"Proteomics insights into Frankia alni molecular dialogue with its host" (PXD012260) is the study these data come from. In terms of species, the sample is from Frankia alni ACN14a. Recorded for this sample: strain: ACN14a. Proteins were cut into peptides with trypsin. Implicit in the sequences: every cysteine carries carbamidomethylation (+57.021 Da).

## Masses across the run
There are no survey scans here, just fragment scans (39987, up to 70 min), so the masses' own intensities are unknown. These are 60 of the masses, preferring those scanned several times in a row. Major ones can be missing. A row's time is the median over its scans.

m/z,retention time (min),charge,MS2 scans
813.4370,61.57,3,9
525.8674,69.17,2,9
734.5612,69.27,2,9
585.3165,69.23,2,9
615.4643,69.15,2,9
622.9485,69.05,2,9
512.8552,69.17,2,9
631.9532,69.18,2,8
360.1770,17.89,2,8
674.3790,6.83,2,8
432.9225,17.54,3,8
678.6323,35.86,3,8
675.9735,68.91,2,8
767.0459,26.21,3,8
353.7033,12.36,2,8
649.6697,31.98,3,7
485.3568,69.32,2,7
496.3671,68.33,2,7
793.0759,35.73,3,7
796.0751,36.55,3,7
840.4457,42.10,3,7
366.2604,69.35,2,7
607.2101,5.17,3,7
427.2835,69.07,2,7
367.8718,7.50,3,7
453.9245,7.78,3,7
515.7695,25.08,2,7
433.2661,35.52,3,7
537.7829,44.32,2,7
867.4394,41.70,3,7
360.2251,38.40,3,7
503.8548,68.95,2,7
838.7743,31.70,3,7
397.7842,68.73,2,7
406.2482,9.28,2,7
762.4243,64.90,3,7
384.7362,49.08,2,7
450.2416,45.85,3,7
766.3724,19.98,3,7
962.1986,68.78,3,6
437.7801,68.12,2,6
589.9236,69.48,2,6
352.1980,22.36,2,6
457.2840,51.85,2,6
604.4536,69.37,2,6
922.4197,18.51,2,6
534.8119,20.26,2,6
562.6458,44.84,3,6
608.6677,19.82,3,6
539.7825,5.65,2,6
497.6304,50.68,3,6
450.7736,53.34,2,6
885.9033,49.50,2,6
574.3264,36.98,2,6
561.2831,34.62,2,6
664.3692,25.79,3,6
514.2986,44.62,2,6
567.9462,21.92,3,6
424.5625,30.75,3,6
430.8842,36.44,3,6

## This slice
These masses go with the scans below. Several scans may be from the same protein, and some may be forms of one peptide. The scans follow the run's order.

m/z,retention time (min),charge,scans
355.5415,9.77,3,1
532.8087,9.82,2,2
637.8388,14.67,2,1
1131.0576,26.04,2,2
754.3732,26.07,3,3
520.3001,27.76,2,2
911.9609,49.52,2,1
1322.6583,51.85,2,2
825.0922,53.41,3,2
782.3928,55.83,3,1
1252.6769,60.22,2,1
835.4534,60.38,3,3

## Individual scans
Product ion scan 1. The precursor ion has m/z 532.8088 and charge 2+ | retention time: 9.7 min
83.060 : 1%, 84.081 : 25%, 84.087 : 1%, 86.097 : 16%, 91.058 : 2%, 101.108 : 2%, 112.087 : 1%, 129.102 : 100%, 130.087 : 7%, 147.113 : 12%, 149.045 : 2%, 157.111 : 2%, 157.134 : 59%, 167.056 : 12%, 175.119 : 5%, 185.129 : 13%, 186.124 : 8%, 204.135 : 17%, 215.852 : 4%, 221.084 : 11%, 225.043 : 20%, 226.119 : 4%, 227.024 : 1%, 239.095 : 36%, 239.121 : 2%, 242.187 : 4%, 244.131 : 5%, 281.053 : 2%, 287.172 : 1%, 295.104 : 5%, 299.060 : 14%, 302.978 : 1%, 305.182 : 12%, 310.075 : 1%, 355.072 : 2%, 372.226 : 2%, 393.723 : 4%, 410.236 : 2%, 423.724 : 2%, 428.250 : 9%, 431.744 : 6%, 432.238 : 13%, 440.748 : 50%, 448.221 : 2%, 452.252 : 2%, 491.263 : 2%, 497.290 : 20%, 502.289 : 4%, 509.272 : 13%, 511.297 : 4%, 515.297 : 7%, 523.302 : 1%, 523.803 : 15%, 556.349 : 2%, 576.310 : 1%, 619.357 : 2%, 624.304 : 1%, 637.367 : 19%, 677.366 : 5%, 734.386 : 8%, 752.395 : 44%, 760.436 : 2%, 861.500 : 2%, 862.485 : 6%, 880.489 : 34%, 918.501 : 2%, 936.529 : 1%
Peak identities: 84.081 = imm. K-NH3, 86.097 = imm. L/I, 101.108 = imm. K, 129.102 = y1-H2O, 130.087 = y1-NH3, 147.113 = y1, 157.134 = a2, 185.129 = b2, 186.124 = y2-H2O, 204.135 = y2, 242.187 = int LK, 244.131 = int KD, 287.172 = y3-H2O, 305.182 = y3, 372.226 = int KDK, 410.236 = b4-H2O, 428.250 = b4, 431.744 = y8-H2O 2+, 432.238 = y8-NH3 2+, 440.748 = y8 2+, 448.221 = int DKGF, 452.252 = y4, 491.263 = y5-H2O, 497.290 = y9 2+, 509.272 = y5, 523.803 = parent-H2O 2+, 556.349 = b5, 619.357 = y6-H2O, 637.367 = y6, 734.386 = y7-H2O, 752.395 = y7, 760.436 = b7, 862.485 = y8-H2O, 880.489 = y8, 918.501 = b9
ID: ALKDKGFTGK
Reliability: 99%
From: Branched-chain amino acid ABC transporter (FRAAL0725, Q0RSR2)

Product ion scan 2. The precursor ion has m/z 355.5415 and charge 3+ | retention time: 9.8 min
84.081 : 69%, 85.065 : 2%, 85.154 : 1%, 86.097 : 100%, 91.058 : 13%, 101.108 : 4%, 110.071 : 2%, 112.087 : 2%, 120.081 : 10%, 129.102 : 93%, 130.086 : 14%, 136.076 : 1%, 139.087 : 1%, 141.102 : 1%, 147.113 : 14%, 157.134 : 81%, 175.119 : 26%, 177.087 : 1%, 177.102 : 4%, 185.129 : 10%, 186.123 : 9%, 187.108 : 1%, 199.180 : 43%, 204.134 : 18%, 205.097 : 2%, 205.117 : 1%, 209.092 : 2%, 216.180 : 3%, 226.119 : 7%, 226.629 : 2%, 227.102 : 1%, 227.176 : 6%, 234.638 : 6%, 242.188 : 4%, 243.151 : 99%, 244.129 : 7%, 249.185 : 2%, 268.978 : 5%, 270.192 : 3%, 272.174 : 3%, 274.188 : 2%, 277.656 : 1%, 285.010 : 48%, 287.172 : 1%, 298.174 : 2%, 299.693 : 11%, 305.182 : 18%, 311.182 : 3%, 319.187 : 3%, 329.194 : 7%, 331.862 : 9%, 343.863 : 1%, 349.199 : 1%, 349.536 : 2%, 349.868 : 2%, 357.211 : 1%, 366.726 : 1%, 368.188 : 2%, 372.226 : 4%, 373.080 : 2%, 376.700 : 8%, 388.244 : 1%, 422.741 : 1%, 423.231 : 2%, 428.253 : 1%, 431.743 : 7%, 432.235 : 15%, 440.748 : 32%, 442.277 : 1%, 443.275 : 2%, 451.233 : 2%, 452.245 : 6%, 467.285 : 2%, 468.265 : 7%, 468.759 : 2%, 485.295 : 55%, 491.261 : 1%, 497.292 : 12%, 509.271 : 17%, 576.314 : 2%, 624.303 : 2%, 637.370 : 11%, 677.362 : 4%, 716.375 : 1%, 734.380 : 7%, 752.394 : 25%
Same neutral mass as scan 1, at another charge and at about the same time. Recurring here: scan 1's y2, y3, y4, y5, y6, y7, y8 2+ and y9 2+.
Peak identities: 84.081 = imm. K-NH3, 86.097 = imm. L/I, 101.108 = imm. K, 120.081 = imm. F, 129.102 = y1-H2O, 130.086 = y1-NH3, 147.113 = y1, 157.134 = a2, 177.102 = int GF-CO, 185.129 = b2, 186.123 = y2-H2O, 187.108 = y2-NH3, 204.134 = y2, 205.097 = int GF, 226.629 = y4 2+, 242.188 = int LK, 244.129 = int KD, 287.172 = y3-H2O, 305.182 = y3, 319.187 = y6 2+, 331.862 = y9 3+, 349.536 = parent-H2O 3+, 349.868 = parent-NH3 3+, 357.211 = int LKD, 368.188 = y7-NH3 2+, 372.226 = int KDK, 376.700 = y7 2+, 428.253 = b4, 431.743 = y8-H2O 2+, 432.235 = y8-NH3 2+, 440.748 = y8 2+, 452.245 = y4, 491.261 = y5-H2O, 497.292 = y9 2+, 509.271 = y5, 637.370 = y6, 734.380 = y7-H2O, 752.394 = y7
ID: ALKDKGFTGK
Reliability: 99%
From: Branched-chain amino acid ABC transporter (FRAAL0725, Q0RSR2)

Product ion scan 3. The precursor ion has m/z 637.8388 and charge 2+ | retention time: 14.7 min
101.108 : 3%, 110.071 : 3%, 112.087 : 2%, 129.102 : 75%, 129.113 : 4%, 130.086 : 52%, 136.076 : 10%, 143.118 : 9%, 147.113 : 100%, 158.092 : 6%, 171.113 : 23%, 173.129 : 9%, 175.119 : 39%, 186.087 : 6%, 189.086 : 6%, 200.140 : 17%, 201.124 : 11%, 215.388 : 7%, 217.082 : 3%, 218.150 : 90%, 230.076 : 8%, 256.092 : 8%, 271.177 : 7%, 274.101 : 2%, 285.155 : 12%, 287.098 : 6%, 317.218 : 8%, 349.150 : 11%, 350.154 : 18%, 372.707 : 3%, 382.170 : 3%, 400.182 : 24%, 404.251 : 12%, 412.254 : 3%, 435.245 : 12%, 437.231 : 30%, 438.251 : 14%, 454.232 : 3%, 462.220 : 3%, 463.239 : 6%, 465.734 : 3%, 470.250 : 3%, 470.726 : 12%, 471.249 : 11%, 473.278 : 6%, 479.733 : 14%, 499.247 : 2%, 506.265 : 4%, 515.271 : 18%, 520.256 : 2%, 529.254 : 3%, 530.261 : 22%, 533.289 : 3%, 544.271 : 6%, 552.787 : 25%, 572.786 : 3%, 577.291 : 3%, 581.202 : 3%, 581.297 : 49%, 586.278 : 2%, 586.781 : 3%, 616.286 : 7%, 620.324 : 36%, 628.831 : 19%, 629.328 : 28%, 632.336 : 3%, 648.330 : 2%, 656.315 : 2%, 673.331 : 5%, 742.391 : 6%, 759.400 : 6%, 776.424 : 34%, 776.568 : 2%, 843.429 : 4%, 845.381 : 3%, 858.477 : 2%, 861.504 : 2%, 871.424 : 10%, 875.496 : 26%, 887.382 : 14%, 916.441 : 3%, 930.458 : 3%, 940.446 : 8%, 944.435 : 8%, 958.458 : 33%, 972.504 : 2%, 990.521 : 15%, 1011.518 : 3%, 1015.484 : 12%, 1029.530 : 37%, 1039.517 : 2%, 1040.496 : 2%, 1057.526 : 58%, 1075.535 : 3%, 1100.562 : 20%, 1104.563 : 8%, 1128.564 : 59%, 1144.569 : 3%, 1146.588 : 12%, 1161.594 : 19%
Peak identities: 101.108 = imm. K, 112.087 = imm. R-NH3, 129.102 = y1-H2O, 129.113 = imm. R, 130.086 = y1-NH3, 143.118 = a2, 147.113 = y1, 171.113 = b2, 189.086 = int ES-CO, 200.140 = y2-H2O, 201.124 = y2-NH3, 217.082 = int ES, 218.150 = y2, 230.076 = int ND, 285.155 = b3, 287.098 = int GND, 317.218 = y3, 382.170 = b4-H2O, 400.182 = b4, 404.251 = y4, 438.251 = y8 2+, 470.726 = b9-H2O 2+, 479.733 = b9 2+, 499.247 = b5, 520.256 = b10-H2O 2+, 533.289 = y5, 544.271 = y10-NH3 2+, 552.787 = y10 2+, 572.786 = y11-NH3 2+, 581.297 = y11 2+, 586.278 = b6, 628.831 = parent-H2O 2+, 629.328 = parent-NH3 2+, 742.391 = b7, 759.400 = y7-NH3, 776.424 = y7, 843.429 = a8, 858.477 = y8-NH3, 871.424 = b8, 875.496 = y8, 930.458 = a9, 940.446 = b9-H2O, 958.458 = b9, 972.504 = y9-H2O, 990.521 = y9, 1029.530 = a10, 1039.517 = b10-H2O, 1040.496 = b10-NH3, 1057.526 = b10, 1100.562 = a11, 1104.563 = y10, 1128.564 = b11, 1144.569 = y11-NH3, 1161.594 = y11
ID: LGNDVSRESVAK
Reliability: 99%
From: Branched-chain amino acid ABC transporter (FRAAL0725, Q0RSR2)

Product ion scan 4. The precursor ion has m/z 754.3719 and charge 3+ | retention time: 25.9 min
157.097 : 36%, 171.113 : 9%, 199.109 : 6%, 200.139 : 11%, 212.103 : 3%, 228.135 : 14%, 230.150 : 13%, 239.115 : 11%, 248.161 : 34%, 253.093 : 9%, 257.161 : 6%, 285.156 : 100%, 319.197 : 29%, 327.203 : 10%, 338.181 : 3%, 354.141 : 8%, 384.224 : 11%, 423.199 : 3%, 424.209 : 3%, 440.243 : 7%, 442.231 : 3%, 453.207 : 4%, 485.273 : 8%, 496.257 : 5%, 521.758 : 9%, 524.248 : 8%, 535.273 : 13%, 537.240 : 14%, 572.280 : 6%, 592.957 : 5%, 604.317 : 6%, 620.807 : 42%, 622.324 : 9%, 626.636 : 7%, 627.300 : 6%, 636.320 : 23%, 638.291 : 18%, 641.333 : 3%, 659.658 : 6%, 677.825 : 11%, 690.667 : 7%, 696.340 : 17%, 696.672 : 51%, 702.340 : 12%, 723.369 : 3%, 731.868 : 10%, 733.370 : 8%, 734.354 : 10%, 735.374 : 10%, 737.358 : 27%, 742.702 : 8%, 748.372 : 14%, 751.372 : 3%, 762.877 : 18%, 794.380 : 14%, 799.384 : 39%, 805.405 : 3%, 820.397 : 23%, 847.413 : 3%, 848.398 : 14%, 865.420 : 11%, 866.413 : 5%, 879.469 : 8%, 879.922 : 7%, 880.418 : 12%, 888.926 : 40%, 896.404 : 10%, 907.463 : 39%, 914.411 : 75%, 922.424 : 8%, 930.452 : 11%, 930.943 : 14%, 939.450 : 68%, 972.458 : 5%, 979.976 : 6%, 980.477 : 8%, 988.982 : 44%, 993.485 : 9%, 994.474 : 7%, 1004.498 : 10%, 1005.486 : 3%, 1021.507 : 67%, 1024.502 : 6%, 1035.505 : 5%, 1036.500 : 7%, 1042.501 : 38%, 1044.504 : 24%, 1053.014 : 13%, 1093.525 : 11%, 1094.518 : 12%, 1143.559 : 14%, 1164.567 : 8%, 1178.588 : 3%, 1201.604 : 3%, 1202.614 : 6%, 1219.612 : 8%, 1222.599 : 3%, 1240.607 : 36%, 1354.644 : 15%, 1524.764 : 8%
Peak identities: 157.097 = b2, 171.113 = int GI, 199.109 = int PT, 200.139 = int VQ-CO, 212.103 = int NP, 228.135 = int VQ, 230.150 = y2-H2O, 239.115 = int TH, 248.161 = y2, 253.093 = int HD, 257.161 = a3, 285.156 = b3, 319.197 = y3, 327.203 = int VQV, 338.181 = int VTH, 354.141 = int THD, 384.224 = b4, 423.199 = int HDGI, 442.231 = int PTKD, 453.207 = int VTHD, 485.273 = b5, 521.758 = y9 2+, 535.273 = y5, 572.280 = y10 2+, 604.317 = b6-H2O, 620.807 = y11 2+, 636.320 = y6, 659.658 = y18 3+, 677.825 = y12 2+, 702.340 = y19 3+, 731.868 = b14 2+, 737.358 = b7, 748.372 = parent-H2O 3+, 762.877 = y14 2+, 794.380 = b8, 799.384 = y7, 820.397 = y15 2+, 879.469 = a9, 879.922 = y16-H2O 2+, 880.418 = y16-NH3 2+, 888.926 = y16 2+, 896.404 = y8-H2O, 907.463 = b9, 914.411 = y8, 930.452 = y17-H2O 2+, 930.943 = y17-NH3 2+, 939.450 = y17 2+, 979.976 = y18-H2O 2+, 980.477 = y18-NH3 2+, 988.982 = y18 2+, 1021.507 = b10, 1024.502 = y9-H2O, 1042.501 = y9, 1044.504 = y19-NH3 2+, 1053.014 = y19 2+, 1143.559 = y10, 1201.604 = b12-H2O, 1219.612 = b12, 1222.599 = y11-H2O, 1240.607 = y11, 1354.644 = y12, 1524.764 = y14
ID: GVQVTHDGINPTKDYTSEATK
Reliability: 99%
From: Branched-chain amino acid ABC transporter (FRAAL0725, Q0RSR2)

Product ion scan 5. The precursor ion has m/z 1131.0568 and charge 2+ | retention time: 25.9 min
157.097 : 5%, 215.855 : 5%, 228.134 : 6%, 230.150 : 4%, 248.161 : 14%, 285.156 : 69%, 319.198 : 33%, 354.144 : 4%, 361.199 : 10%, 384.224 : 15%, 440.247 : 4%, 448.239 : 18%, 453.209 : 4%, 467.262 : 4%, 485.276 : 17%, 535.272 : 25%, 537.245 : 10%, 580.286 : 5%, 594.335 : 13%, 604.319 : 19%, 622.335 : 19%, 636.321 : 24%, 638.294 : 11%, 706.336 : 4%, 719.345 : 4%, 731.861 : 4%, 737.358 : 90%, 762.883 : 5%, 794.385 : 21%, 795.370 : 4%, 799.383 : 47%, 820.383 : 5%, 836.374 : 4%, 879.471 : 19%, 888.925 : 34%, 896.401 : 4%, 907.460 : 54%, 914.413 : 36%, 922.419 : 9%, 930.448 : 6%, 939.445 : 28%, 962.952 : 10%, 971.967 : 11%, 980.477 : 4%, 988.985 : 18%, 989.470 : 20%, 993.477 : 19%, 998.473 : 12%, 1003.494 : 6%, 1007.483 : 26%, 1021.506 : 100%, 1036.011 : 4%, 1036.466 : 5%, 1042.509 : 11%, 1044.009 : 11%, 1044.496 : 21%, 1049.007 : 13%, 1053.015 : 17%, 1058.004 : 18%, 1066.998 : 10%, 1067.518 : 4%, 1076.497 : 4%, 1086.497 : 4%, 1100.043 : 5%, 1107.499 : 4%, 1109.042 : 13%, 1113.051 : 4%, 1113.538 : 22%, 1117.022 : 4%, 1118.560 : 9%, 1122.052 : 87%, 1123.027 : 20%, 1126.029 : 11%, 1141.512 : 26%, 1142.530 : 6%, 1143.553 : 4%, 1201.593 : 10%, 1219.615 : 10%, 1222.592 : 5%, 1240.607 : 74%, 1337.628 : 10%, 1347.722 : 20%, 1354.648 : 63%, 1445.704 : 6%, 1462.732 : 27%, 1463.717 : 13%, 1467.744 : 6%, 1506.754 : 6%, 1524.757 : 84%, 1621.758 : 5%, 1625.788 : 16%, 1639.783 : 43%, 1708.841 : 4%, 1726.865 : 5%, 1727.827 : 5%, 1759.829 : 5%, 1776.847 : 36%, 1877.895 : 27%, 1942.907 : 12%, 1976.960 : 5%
Same neutral mass as scan 4, at another charge and at about the same time. Shared peaks include that scan's y11, y12, y14, y14 2+, y16 2+, y17 2+, y18 2+ and y19 2+.
Peak identities: 157.097 = b2, 228.134 = int VQ, 230.150 = y2-H2O, 248.161 = y2, 285.156 = b3, 319.198 = y3, 354.144 = int THD, 384.224 = b4, 448.239 = y4, 453.209 = int VTHD, 467.262 = b5-H2O, 485.276 = b5, 535.272 = y5, 594.335 = a6, 604.319 = b6-H2O, 622.335 = b6, 636.321 = y6, 719.345 = b7-H2O, 731.861 = b14 2+, 737.358 = b7, 762.883 = y14 2+, 794.385 = b8, 799.383 = y7, 879.471 = a9, 888.925 = y16 2+, 896.401 = y8-H2O, 907.460 = b9, 914.413 = y8, 930.448 = y17-H2O 2+, 939.445 = y17 2+, 962.952 = b18-H2O 2+, 971.967 = b18 2+, 980.477 = y18-NH3 2+, 988.985 = y18 2+, 998.473 = b19-H2O 2+, 1003.494 = b10-H2O, 1007.483 = b19 2+, 1021.506 = b10, 1042.509 = y9, 1044.009 = y19-H2O 2+, 1044.496 = y19-NH3 2+, 1049.007 = b20-H2O 2+, 1053.015 = y19 2+, 1058.004 = b20 2+, 1118.560 = b11, 1122.052 = parent-H2O 2+, 1143.553 = y10, 1201.593 = b12-H2O, 1219.615 = b12, 1222.592 = y11-H2O, 1240.607 = y11, 1337.628 = y12-NH3, 1354.648 = y12, 1445.704 = b14-NH3, 1462.732 = b14, 1467.744 = y13, 1506.754 = y14-H2O, 1524.757 = y14, 1621.758 = y15-H2O, 1625.788 = b15, 1639.783 = y15, 1708.841 = b16-H2O, 1759.829 = y16-NH3, 1776.847 = y16, 1877.895 = y17, 1942.907 = b18, 1976.960 = y18
ID: GVQVTHDGINPTKDYTSEATK
Reliability: 99%
From: Branched-chain amino acid ABC transporter (FRAAL0725, Q0RSR2)

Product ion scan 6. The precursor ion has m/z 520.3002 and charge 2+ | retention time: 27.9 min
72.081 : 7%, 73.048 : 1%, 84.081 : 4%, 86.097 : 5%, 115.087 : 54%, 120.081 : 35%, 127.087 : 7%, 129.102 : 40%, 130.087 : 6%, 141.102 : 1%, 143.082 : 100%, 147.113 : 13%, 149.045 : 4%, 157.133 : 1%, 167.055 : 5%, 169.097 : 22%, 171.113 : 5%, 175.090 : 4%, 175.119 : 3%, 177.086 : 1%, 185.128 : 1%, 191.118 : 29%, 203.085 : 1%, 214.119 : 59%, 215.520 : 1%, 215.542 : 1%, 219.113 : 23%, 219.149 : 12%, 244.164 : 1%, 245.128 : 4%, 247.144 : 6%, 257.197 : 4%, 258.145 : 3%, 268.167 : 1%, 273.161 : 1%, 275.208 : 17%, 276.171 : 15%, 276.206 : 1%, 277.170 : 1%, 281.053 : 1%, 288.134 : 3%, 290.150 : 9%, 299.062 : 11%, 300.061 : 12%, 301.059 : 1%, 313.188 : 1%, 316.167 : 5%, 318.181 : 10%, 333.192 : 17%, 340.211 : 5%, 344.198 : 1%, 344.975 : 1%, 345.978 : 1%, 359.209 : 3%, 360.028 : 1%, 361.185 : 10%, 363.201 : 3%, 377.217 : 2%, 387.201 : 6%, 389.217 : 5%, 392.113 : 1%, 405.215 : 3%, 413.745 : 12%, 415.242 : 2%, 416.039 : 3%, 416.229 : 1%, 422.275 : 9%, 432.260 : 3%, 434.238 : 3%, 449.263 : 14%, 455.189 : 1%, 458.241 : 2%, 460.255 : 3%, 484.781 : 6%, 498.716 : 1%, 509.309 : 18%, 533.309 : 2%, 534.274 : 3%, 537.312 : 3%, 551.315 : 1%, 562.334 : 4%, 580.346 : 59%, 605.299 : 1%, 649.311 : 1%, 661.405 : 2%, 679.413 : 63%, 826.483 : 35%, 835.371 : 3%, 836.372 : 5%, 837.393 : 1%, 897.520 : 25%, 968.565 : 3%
Peak identities: 72.081 = imm. V, 84.081 = imm. K-NH3, 115.087 = a2, 120.081 = imm. F, 129.102 = y1-H2O, 130.087 = y1-NH3, 143.082 = b2, 147.113 = y1, 171.113 = int VA, 191.118 = int AF-CO, 214.119 = b3, 219.113 = int AF, 219.149 = int FV-CO, 247.144 = int FV, 257.197 = y2-H2O, 258.145 = int VAS, 275.208 = y2, 276.171 = int FK, 290.150 = int AAF, 318.181 = int AFV, 333.192 = a4, 340.211 = y6 2+, 361.185 = b4, 363.201 = int SFK, 389.217 = int AAFV, 405.215 = int FVAS, 413.745 = y7 2+, 422.275 = y3, 432.260 = a5, 434.238 = int ASFK, 449.263 = y8 2+, 460.255 = b5, 484.781 = y9 2+, 509.309 = y4, 562.334 = y5-H2O, 580.346 = y5, 661.405 = y6-H2O, 679.413 = y6, 826.483 = y7, 897.520 = y8, 968.565 = y9
ID: AAAFVASFKK
Reliability: 99%
From: Branched-chain amino acid ABC transporter (FRAAL0725, Q0RSR2)

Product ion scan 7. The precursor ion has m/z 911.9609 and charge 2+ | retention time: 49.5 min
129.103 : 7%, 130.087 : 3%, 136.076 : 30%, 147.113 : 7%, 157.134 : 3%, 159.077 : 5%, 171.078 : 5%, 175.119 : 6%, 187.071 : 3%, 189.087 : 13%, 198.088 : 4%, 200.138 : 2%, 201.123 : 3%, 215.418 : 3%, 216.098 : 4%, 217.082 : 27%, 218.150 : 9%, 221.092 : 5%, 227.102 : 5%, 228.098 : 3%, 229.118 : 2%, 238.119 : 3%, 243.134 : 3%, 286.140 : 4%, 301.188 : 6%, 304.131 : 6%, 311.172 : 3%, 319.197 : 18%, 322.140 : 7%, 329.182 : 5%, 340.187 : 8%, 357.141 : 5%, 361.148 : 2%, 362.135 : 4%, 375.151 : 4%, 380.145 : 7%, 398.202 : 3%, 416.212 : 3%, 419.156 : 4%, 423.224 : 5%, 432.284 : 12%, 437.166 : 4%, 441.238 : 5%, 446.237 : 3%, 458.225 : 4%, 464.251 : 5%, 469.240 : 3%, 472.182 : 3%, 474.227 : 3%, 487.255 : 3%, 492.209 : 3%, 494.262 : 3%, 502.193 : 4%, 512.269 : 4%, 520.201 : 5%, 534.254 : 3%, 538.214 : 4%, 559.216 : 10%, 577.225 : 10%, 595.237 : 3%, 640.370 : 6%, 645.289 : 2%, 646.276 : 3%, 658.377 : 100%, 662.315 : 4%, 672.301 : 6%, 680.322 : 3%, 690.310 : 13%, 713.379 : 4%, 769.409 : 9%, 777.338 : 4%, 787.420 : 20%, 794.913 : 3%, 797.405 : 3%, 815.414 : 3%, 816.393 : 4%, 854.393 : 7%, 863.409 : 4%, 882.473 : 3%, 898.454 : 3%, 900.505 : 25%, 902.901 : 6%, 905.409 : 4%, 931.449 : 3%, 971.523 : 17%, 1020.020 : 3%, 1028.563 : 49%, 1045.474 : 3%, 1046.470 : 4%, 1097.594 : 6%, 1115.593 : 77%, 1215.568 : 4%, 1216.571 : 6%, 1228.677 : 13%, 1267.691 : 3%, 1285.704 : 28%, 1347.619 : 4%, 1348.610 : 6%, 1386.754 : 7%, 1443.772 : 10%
Peak identities: 129.103 = y1-H2O, 130.087 = y1-NH3, 136.076 = imm. Y, 147.113 = y1, 159.077 = int GT, 189.087 = a2, 198.088 = int GTG-H2O, 200.138 = y2-H2O, 201.123 = y2-NH3, 216.098 = int GTG, 217.082 = b2, 218.150 = y2, 221.092 = int YG, 227.102 = int EP, 243.134 = int LE, 301.188 = y3-H2O, 304.131 = int YGT-H2O, 319.197 = y3, 322.140 = int YGT, 329.182 = int GTGL, 340.187 = int LEP, 362.135 = b3-H2O, 380.145 = b3, 419.156 = b4-H2O, 432.284 = y4, 437.166 = b4, 512.269 = int PELTA, 520.201 = b5-H2O, 538.214 = b5, 577.225 = b6-H2O, 595.237 = b6, 640.370 = y6-H2O, 658.377 = y6, 690.310 = b7-H2O, 713.379 = y15-H2O 2+, 769.409 = y7-H2O, 777.338 = b8-H2O, 787.420 = y7, 794.913 = y16-H2O 2+, 900.505 = y8, 905.409 = b10-H2O, 1028.563 = y10, 1097.594 = y11-H2O, 1115.593 = y11, 1228.677 = y12, 1267.691 = y13-H2O, 1285.704 = y13, 1386.754 = y14, 1443.772 = y15
ID: SEYGTGLSGALEPELTAK
Reliability: 99%
From: Branched-chain amino acid ABC transporter (FRAAL0725, Q0RSR2)

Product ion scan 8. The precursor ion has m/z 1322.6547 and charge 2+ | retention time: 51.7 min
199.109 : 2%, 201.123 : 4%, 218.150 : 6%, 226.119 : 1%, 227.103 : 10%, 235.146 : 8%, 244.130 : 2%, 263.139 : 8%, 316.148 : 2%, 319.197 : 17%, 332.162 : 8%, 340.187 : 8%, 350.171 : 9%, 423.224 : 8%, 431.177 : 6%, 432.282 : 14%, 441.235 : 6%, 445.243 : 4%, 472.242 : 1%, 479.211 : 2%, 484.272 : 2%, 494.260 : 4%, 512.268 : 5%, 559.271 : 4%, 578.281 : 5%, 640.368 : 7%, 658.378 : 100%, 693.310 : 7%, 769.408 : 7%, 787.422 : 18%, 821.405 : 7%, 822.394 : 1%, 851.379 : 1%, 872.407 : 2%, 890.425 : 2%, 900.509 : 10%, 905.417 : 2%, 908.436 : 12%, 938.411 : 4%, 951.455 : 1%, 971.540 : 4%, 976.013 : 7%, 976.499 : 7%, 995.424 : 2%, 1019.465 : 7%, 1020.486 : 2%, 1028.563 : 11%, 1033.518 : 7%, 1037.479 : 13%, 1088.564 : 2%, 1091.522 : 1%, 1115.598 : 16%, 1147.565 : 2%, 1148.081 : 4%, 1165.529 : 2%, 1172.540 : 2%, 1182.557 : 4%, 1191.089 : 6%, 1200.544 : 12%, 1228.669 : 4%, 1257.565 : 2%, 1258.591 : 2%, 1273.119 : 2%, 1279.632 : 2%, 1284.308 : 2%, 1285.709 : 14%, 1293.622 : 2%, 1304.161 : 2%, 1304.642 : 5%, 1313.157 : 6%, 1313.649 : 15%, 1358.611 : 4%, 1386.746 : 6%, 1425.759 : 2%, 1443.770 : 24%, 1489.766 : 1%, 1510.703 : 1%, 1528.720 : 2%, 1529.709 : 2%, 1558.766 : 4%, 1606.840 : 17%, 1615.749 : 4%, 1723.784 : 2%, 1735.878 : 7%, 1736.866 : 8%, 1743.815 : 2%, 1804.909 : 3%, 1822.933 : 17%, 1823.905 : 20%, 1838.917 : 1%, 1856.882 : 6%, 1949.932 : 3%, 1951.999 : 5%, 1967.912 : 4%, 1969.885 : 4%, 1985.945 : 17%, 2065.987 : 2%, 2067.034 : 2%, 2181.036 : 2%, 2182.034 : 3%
Peak identities: 199.109 = int EP-CO, 201.123 = y2-NH3, 218.150 = y2, 227.103 = int EP, 235.146 = a2, 244.130 = int DK, 263.139 = b2, 316.148 = int SLD, 319.197 = y3, 332.162 = b3-H2O, 340.187 = int LEP, 350.171 = b3, 431.177 = int SLDD, 432.282 = y4, 441.235 = int PELT, 445.243 = b4-H2O, 472.242 = int LDDK, 479.211 = int YSLD, 512.268 = int PELTA, 578.281 = b5, 640.368 = y6-H2O, 658.378 = y6, 693.310 = b6, 769.408 = y7-H2O, 787.422 = y7, 821.405 = b7, 872.407 = b17 2+, 890.425 = b8-H2O, 900.509 = y8, 908.436 = b8, 971.540 = y9, 976.013 = y19 2+, 1019.465 = b9-H2O, 1028.563 = y10, 1033.518 = y20 2+, 1037.479 = b9, 1115.598 = y11, 1147.565 = y22 2+, 1172.540 = a10, 1191.089 = y23 2+, 1200.544 = b10, 1228.669 = y12, 1257.565 = b11, 1285.709 = y13, 1313.157 = parent-H2O 2+, 1313.649 = parent-NH3 2+, 1358.611 = b12, 1386.746 = y14, 1425.759 = y15-H2O, 1443.770 = y15, 1510.703 = b14-H2O, 1528.720 = b14, 1606.840 = y16, 1615.749 = b15, 1735.878 = y17, 1743.815 = b17, 1804.909 = y18-H2O, 1856.882 = b18, 1967.912 = b19-H2O, 1985.945 = b19
ID: VYSLDDKSEYGTGLSGALEPELTAK as its M+1 isotope
Reliability: 99%
From: Branched-chain amino acid ABC transporter (FRAAL0725, Q0RSR2)

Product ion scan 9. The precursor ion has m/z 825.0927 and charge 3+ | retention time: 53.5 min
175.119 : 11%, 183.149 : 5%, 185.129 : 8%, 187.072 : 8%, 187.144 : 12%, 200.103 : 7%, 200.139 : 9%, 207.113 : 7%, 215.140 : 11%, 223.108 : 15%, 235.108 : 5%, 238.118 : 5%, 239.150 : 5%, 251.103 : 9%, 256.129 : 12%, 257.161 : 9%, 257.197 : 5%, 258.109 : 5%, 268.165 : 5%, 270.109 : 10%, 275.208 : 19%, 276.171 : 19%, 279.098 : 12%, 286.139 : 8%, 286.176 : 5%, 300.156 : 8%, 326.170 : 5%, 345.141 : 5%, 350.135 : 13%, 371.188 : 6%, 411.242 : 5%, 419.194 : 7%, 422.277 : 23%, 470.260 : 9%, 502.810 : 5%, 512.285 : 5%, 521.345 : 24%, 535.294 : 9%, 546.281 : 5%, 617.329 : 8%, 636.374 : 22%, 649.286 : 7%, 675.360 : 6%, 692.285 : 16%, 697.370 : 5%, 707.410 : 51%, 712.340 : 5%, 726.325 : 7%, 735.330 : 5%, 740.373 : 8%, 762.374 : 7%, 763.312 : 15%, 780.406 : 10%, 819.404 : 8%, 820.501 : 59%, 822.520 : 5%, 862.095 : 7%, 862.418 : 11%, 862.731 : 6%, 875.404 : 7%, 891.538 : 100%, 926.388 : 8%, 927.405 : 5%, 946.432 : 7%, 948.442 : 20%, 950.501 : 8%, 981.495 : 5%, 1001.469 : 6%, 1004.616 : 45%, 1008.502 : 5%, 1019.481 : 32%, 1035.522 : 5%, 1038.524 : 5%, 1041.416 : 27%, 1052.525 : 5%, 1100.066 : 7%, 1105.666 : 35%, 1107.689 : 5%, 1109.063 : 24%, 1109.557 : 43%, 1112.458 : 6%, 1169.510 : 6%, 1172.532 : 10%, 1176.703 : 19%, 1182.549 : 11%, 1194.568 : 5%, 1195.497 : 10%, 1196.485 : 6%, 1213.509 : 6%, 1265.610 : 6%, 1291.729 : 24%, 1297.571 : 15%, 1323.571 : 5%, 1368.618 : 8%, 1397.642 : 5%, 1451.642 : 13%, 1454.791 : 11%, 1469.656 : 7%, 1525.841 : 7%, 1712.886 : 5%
Peak identities: 185.129 = int LA, 187.072 = int GE, 187.144 = int TL-CO, 200.139 = int AK, 207.113 = int AY-CO, 215.140 = int TL, 223.108 = int YS-CO, 235.108 = int AY, 238.118 = int PGT-H2O, 239.150 = b3-H2O, 251.103 = int YS, 256.129 = int PGT, 257.161 = b3, 257.197 = y2-H2O, 258.109 = int GEA, 268.165 = int ATL-H2O, 275.208 = y2, 276.171 = int FK, 279.098 = int YD, 286.139 = int ADV, 286.176 = int ATL, 300.156 = int LAD, 345.141 = int SGEA, 350.135 = int AYD, 411.242 = b5, 419.194 = int PGTY, 422.277 = y3, 502.810 = y9 2+, 512.285 = b6, 521.345 = y4, 636.374 = y5, 649.286 = b13 2+, 707.410 = y6, 726.325 = b15-H2O 2+, 735.330 = b15 2+, 762.374 = b8, 819.404 = b9, 820.501 = y7, 891.538 = y8, 948.442 = b10, 981.495 = y18 2+, 1001.469 = b11-H2O, 1004.616 = y9, 1019.481 = b11, 1100.066 = y21-H2O 2+, 1105.666 = y10, 1109.063 = y21 2+, 1109.557 = y21 2+ M+1, 1176.703 = y11, 1182.549 = b12, 1291.729 = y12, 1297.571 = b13, 1368.618 = b14, 1451.642 = b15-H2O, 1454.791 = y13, 1469.656 = b15, 1525.841 = y14
ID: GAKPGTYSGEAYDATLALADVFKK
Reliability: 99%
From: Branched-chain amino acid ABC transporter (FRAAL0725, Q0RSR2)

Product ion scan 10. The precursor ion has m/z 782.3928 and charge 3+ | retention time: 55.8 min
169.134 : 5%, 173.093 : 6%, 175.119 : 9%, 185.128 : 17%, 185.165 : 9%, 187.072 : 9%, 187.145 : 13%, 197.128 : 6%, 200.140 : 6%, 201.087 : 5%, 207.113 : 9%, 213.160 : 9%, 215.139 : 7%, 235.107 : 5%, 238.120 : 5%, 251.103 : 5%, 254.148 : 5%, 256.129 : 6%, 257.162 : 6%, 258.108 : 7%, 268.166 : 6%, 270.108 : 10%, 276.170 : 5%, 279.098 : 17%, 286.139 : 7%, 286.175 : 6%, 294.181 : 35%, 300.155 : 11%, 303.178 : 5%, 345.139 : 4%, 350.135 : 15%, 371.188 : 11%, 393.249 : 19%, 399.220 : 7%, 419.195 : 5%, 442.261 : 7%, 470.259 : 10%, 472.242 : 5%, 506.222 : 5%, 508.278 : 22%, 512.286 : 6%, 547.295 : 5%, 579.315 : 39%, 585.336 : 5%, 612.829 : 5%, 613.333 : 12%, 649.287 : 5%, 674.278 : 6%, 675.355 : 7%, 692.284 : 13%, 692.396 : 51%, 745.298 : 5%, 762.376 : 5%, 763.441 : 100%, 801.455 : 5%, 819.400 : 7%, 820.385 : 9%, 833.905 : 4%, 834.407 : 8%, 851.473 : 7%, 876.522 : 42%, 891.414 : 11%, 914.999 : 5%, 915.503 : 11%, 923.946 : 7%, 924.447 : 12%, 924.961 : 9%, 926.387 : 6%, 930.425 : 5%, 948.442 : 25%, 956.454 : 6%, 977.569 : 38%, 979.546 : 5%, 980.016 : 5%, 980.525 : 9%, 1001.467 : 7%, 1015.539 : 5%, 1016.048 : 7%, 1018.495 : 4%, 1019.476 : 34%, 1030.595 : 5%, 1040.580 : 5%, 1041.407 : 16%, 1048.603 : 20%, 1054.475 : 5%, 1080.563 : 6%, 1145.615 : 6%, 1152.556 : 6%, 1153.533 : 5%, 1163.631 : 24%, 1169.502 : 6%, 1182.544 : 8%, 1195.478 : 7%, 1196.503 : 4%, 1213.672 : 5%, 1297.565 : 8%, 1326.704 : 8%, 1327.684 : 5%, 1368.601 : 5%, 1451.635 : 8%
Compared with scan 9, the neutral mass is about 128.10 Da lighter. Recurring here: that scan's b8, b9, b10, b11, b12, b13, b13 2+ and b14. Moved by the same mass: that scan's y3 to 294.181 (y2 here), y4 to 393.249 (y3 here), y5 to 508.278 (y4 here), y6 to 579.315 (y5 here), y7 to 692.396 (y6 here).
Peak identities: 173.093 = int AT, 185.128 = int LA, 187.072 = int GE, 187.145 = int TL-CO, 197.128 = y3 2+, 200.140 = int AK, 201.087 = int EA, 207.113 = int AY-CO, 215.139 = int TL, 235.107 = int AY, 238.120 = int PGT-H2O, 251.103 = int YS, 256.129 = int PGT, 257.162 = b3, 258.108 = int GEA, 268.166 = int ATL-H2O, 276.170 = y2-H2O, 279.098 = int YD, 286.139 = int ADV, 286.175 = int ATL, 294.181 = y2, 300.155 = int LAD, 345.139 = int SGEA, 350.135 = int AYD, 393.249 = y3, 419.195 = int PGTY, 506.222 = int PGTYS, 508.278 = y4, 512.286 = b6, 579.315 = y5, 649.287 = b13 2+, 675.355 = b7, 692.396 = y6, 762.376 = b8, 763.441 = y7, 819.400 = b9, 876.522 = y8, 930.425 = b10-H2O, 948.442 = b10, 977.569 = y9, 1001.467 = b11-H2O, 1019.476 = b11, 1030.595 = y10-H2O, 1048.603 = y10, 1145.615 = y11-H2O, 1163.631 = y11, 1182.544 = b12, 1297.565 = b13, 1326.704 = y12, 1368.601 = b14, 1451.635 = b15-H2O
ID: GAKPGTYSGEAYDATLALADVFK
Reliability: 99%
From: Branched-chain amino acid ABC transporter (FRAAL0725, Q0RSR2)

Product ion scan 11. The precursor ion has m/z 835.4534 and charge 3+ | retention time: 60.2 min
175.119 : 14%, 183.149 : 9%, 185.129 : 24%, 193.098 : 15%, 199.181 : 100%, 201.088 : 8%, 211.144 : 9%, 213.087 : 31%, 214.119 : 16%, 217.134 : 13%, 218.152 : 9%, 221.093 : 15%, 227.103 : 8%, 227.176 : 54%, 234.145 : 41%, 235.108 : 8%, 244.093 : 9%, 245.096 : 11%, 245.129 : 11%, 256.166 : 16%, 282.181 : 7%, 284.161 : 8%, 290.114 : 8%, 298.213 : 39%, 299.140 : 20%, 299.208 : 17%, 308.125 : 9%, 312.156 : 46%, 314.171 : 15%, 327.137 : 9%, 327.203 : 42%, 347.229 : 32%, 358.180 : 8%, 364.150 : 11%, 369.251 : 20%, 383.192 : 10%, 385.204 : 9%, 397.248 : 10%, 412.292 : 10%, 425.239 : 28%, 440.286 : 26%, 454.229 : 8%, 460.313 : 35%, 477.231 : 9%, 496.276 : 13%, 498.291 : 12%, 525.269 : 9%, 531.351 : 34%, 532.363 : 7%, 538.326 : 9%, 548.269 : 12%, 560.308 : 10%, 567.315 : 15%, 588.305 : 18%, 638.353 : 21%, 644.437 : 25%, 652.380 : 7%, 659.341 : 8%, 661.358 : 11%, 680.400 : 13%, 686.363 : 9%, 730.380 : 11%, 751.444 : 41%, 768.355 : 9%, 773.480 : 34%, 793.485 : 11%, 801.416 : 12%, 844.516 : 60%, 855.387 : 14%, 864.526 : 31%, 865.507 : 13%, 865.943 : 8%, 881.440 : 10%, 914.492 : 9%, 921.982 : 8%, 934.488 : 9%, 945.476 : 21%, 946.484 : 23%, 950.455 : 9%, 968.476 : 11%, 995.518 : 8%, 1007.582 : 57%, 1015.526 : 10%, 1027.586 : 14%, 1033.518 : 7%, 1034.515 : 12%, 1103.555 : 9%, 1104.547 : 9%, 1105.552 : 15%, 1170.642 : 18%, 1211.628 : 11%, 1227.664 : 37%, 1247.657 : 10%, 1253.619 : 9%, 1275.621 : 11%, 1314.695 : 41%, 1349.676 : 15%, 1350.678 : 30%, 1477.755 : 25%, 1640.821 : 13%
Peak identities: 185.129 = int IA, 193.098 = int GY-CO, 199.181 = a2, 201.088 = int AE, 213.087 = int PD, 214.119 = int AAA, 221.093 = int GY, 227.176 = b2, 234.145 = y2, 235.108 = int YA, 256.166 = int IAA, 290.114 = int YSG-H2O, 298.213 = b3, 299.140 = int YY-CO, 308.125 = int YSG, 312.156 = int PDV, 314.171 = int AEL, 327.137 = int YY, 327.203 = int IAAA, 347.229 = y3, 364.150 = int YAE, 369.251 = b4, 383.192 = int APDV, 412.292 = a5, 425.239 = int PDVL, 440.286 = b5, 460.313 = y4, 477.231 = int YAEL, 531.351 = y5, 588.305 = int PDVLY, 644.437 = y6, 730.380 = y13-H2O 2+, 773.480 = y7, 844.516 = y8, 864.526 = b9, 1007.582 = y9, 1027.586 = b10, 1170.642 = y10, 1227.664 = y11, 1314.695 = y12, 1477.755 = y13, 1640.821 = y14
ID: IIAAAPDVLYYSGYYAELALLSK
Reliability: 90%
From: Branched-chain amino acid ABC transporter (FRAAL0725, Q0RSR2)

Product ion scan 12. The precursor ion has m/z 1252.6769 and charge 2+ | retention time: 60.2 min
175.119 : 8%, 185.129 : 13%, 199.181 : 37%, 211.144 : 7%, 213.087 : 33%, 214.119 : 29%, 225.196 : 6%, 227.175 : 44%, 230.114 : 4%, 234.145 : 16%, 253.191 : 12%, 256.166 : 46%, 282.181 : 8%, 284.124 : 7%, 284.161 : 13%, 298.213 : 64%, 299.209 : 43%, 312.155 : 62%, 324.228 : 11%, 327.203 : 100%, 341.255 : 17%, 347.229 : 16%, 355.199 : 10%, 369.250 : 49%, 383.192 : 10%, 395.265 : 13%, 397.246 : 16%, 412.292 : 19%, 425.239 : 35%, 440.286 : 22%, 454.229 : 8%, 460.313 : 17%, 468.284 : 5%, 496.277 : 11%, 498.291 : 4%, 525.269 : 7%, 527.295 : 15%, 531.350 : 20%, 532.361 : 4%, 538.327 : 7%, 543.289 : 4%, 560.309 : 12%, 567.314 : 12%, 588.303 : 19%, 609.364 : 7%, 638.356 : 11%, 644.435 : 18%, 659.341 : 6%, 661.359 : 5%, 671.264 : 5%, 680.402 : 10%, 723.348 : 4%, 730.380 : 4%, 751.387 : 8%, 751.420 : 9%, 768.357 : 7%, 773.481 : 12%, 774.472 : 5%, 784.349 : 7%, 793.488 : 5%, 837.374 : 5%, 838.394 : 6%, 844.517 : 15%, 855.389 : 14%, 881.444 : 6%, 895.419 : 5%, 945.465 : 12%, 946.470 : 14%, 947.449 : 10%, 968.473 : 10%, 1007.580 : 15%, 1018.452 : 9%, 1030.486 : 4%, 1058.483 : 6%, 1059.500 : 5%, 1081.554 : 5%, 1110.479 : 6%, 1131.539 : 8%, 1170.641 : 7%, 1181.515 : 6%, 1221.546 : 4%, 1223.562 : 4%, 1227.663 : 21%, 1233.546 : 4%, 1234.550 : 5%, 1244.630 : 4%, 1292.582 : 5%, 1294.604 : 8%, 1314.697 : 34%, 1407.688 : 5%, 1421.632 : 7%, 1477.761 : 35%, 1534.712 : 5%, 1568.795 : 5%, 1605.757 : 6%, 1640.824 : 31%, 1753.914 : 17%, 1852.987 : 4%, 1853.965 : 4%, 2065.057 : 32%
Same neutral mass as scan 11, at another charge and at about the same time. Shared peaks include scan 11's y7, y8, y9, y10, y11, y12, y13 and y14.
Peak identities: 199.181 = a2, 214.119 = int AAA, 227.175 = b2, 234.145 = y2, 256.166 = int IAA, 284.124 = int APD, 298.213 = b3, 312.155 = int PDV, 327.203 = int IAAA, 341.255 = a4, 347.229 = y3, 369.250 = b4, 383.192 = int APDV, 412.292 = a5, 425.239 = int PDVL, 440.286 = b5, 460.313 = y4, 531.350 = y5, 588.303 = int PDVLY, 644.435 = y6, 730.380 = y13-H2O 2+, 773.481 = y7, 844.517 = y8, 1007.580 = y9, 1170.641 = y10, 1227.663 = y11, 1314.697 = y12, 1477.761 = y13, 1640.824 = y14, 1753.914 = y15, 1852.987 = y16, 2065.057 = y18
ID: IIAAAPDVLYYSGYYAELALLSK
Reliability: 90%
From: Branched-chain amino acid ABC transporter (FRAAL0725, Q0RSR2)

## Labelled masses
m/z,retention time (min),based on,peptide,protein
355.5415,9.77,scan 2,ALKDKGFTGK,Branched-chain amino acid ABC transporter (Q0RSR2)
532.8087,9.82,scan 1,ALKDKGFTGK,Branched-chain amino acid ABC transporter (Q0RSR2)
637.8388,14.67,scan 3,LGNDVSRESVAK,Branched-chain amino acid ABC transporter (Q0RSR2)
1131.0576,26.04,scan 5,GVQVTHDGINPTKDYTSEATK,Branched-chain amino acid ABC transporter (Q0RSR2)
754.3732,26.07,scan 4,GVQVTHDGINPTKDYTSEATK,Branched-chain amino acid ABC transporter (Q0RSR2)
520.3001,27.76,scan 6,AAAFVASFKK,Branched-chain amino acid ABC transporter (Q0RSR2)
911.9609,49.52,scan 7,SEYGTGLSGALEPELTAK,Branched-chain amino acid ABC transporter (Q0RSR2)
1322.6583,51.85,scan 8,VYSLDDKSEYGTGLSGALEPELTAK as its M+1 isotope,Branched-chain amino acid ABC transporter (Q0RSR2)
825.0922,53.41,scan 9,GAKPGTYSGEAYDATLALADVFKK,Branched-chain amino acid ABC transporter (Q0RSR2)
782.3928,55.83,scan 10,GAKPGTYSGEAYDATLALADVFK,Branched-chain amino acid ABC transporter (Q0RSR2)
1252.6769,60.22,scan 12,IIAAAPDVLYYSGYYAELALLSK,Branched-chain amino acid ABC transporter (Q0RSR2)
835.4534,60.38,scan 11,IIAAAPDVLYYSGYYAELALLSK,Branched-chain amino acid ABC transporter (Q0RSR2)

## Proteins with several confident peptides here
- Scans 1, 2, 3, 4, 5, 6, 7, 8, 9, 10, 11 and 12: 9 peptides of Branched-chain amino acid ABC transporter (FRAAL0725, Q0RSR2). These scans cover residues 160-238, 277-286 and 290-325 of its 374 residues.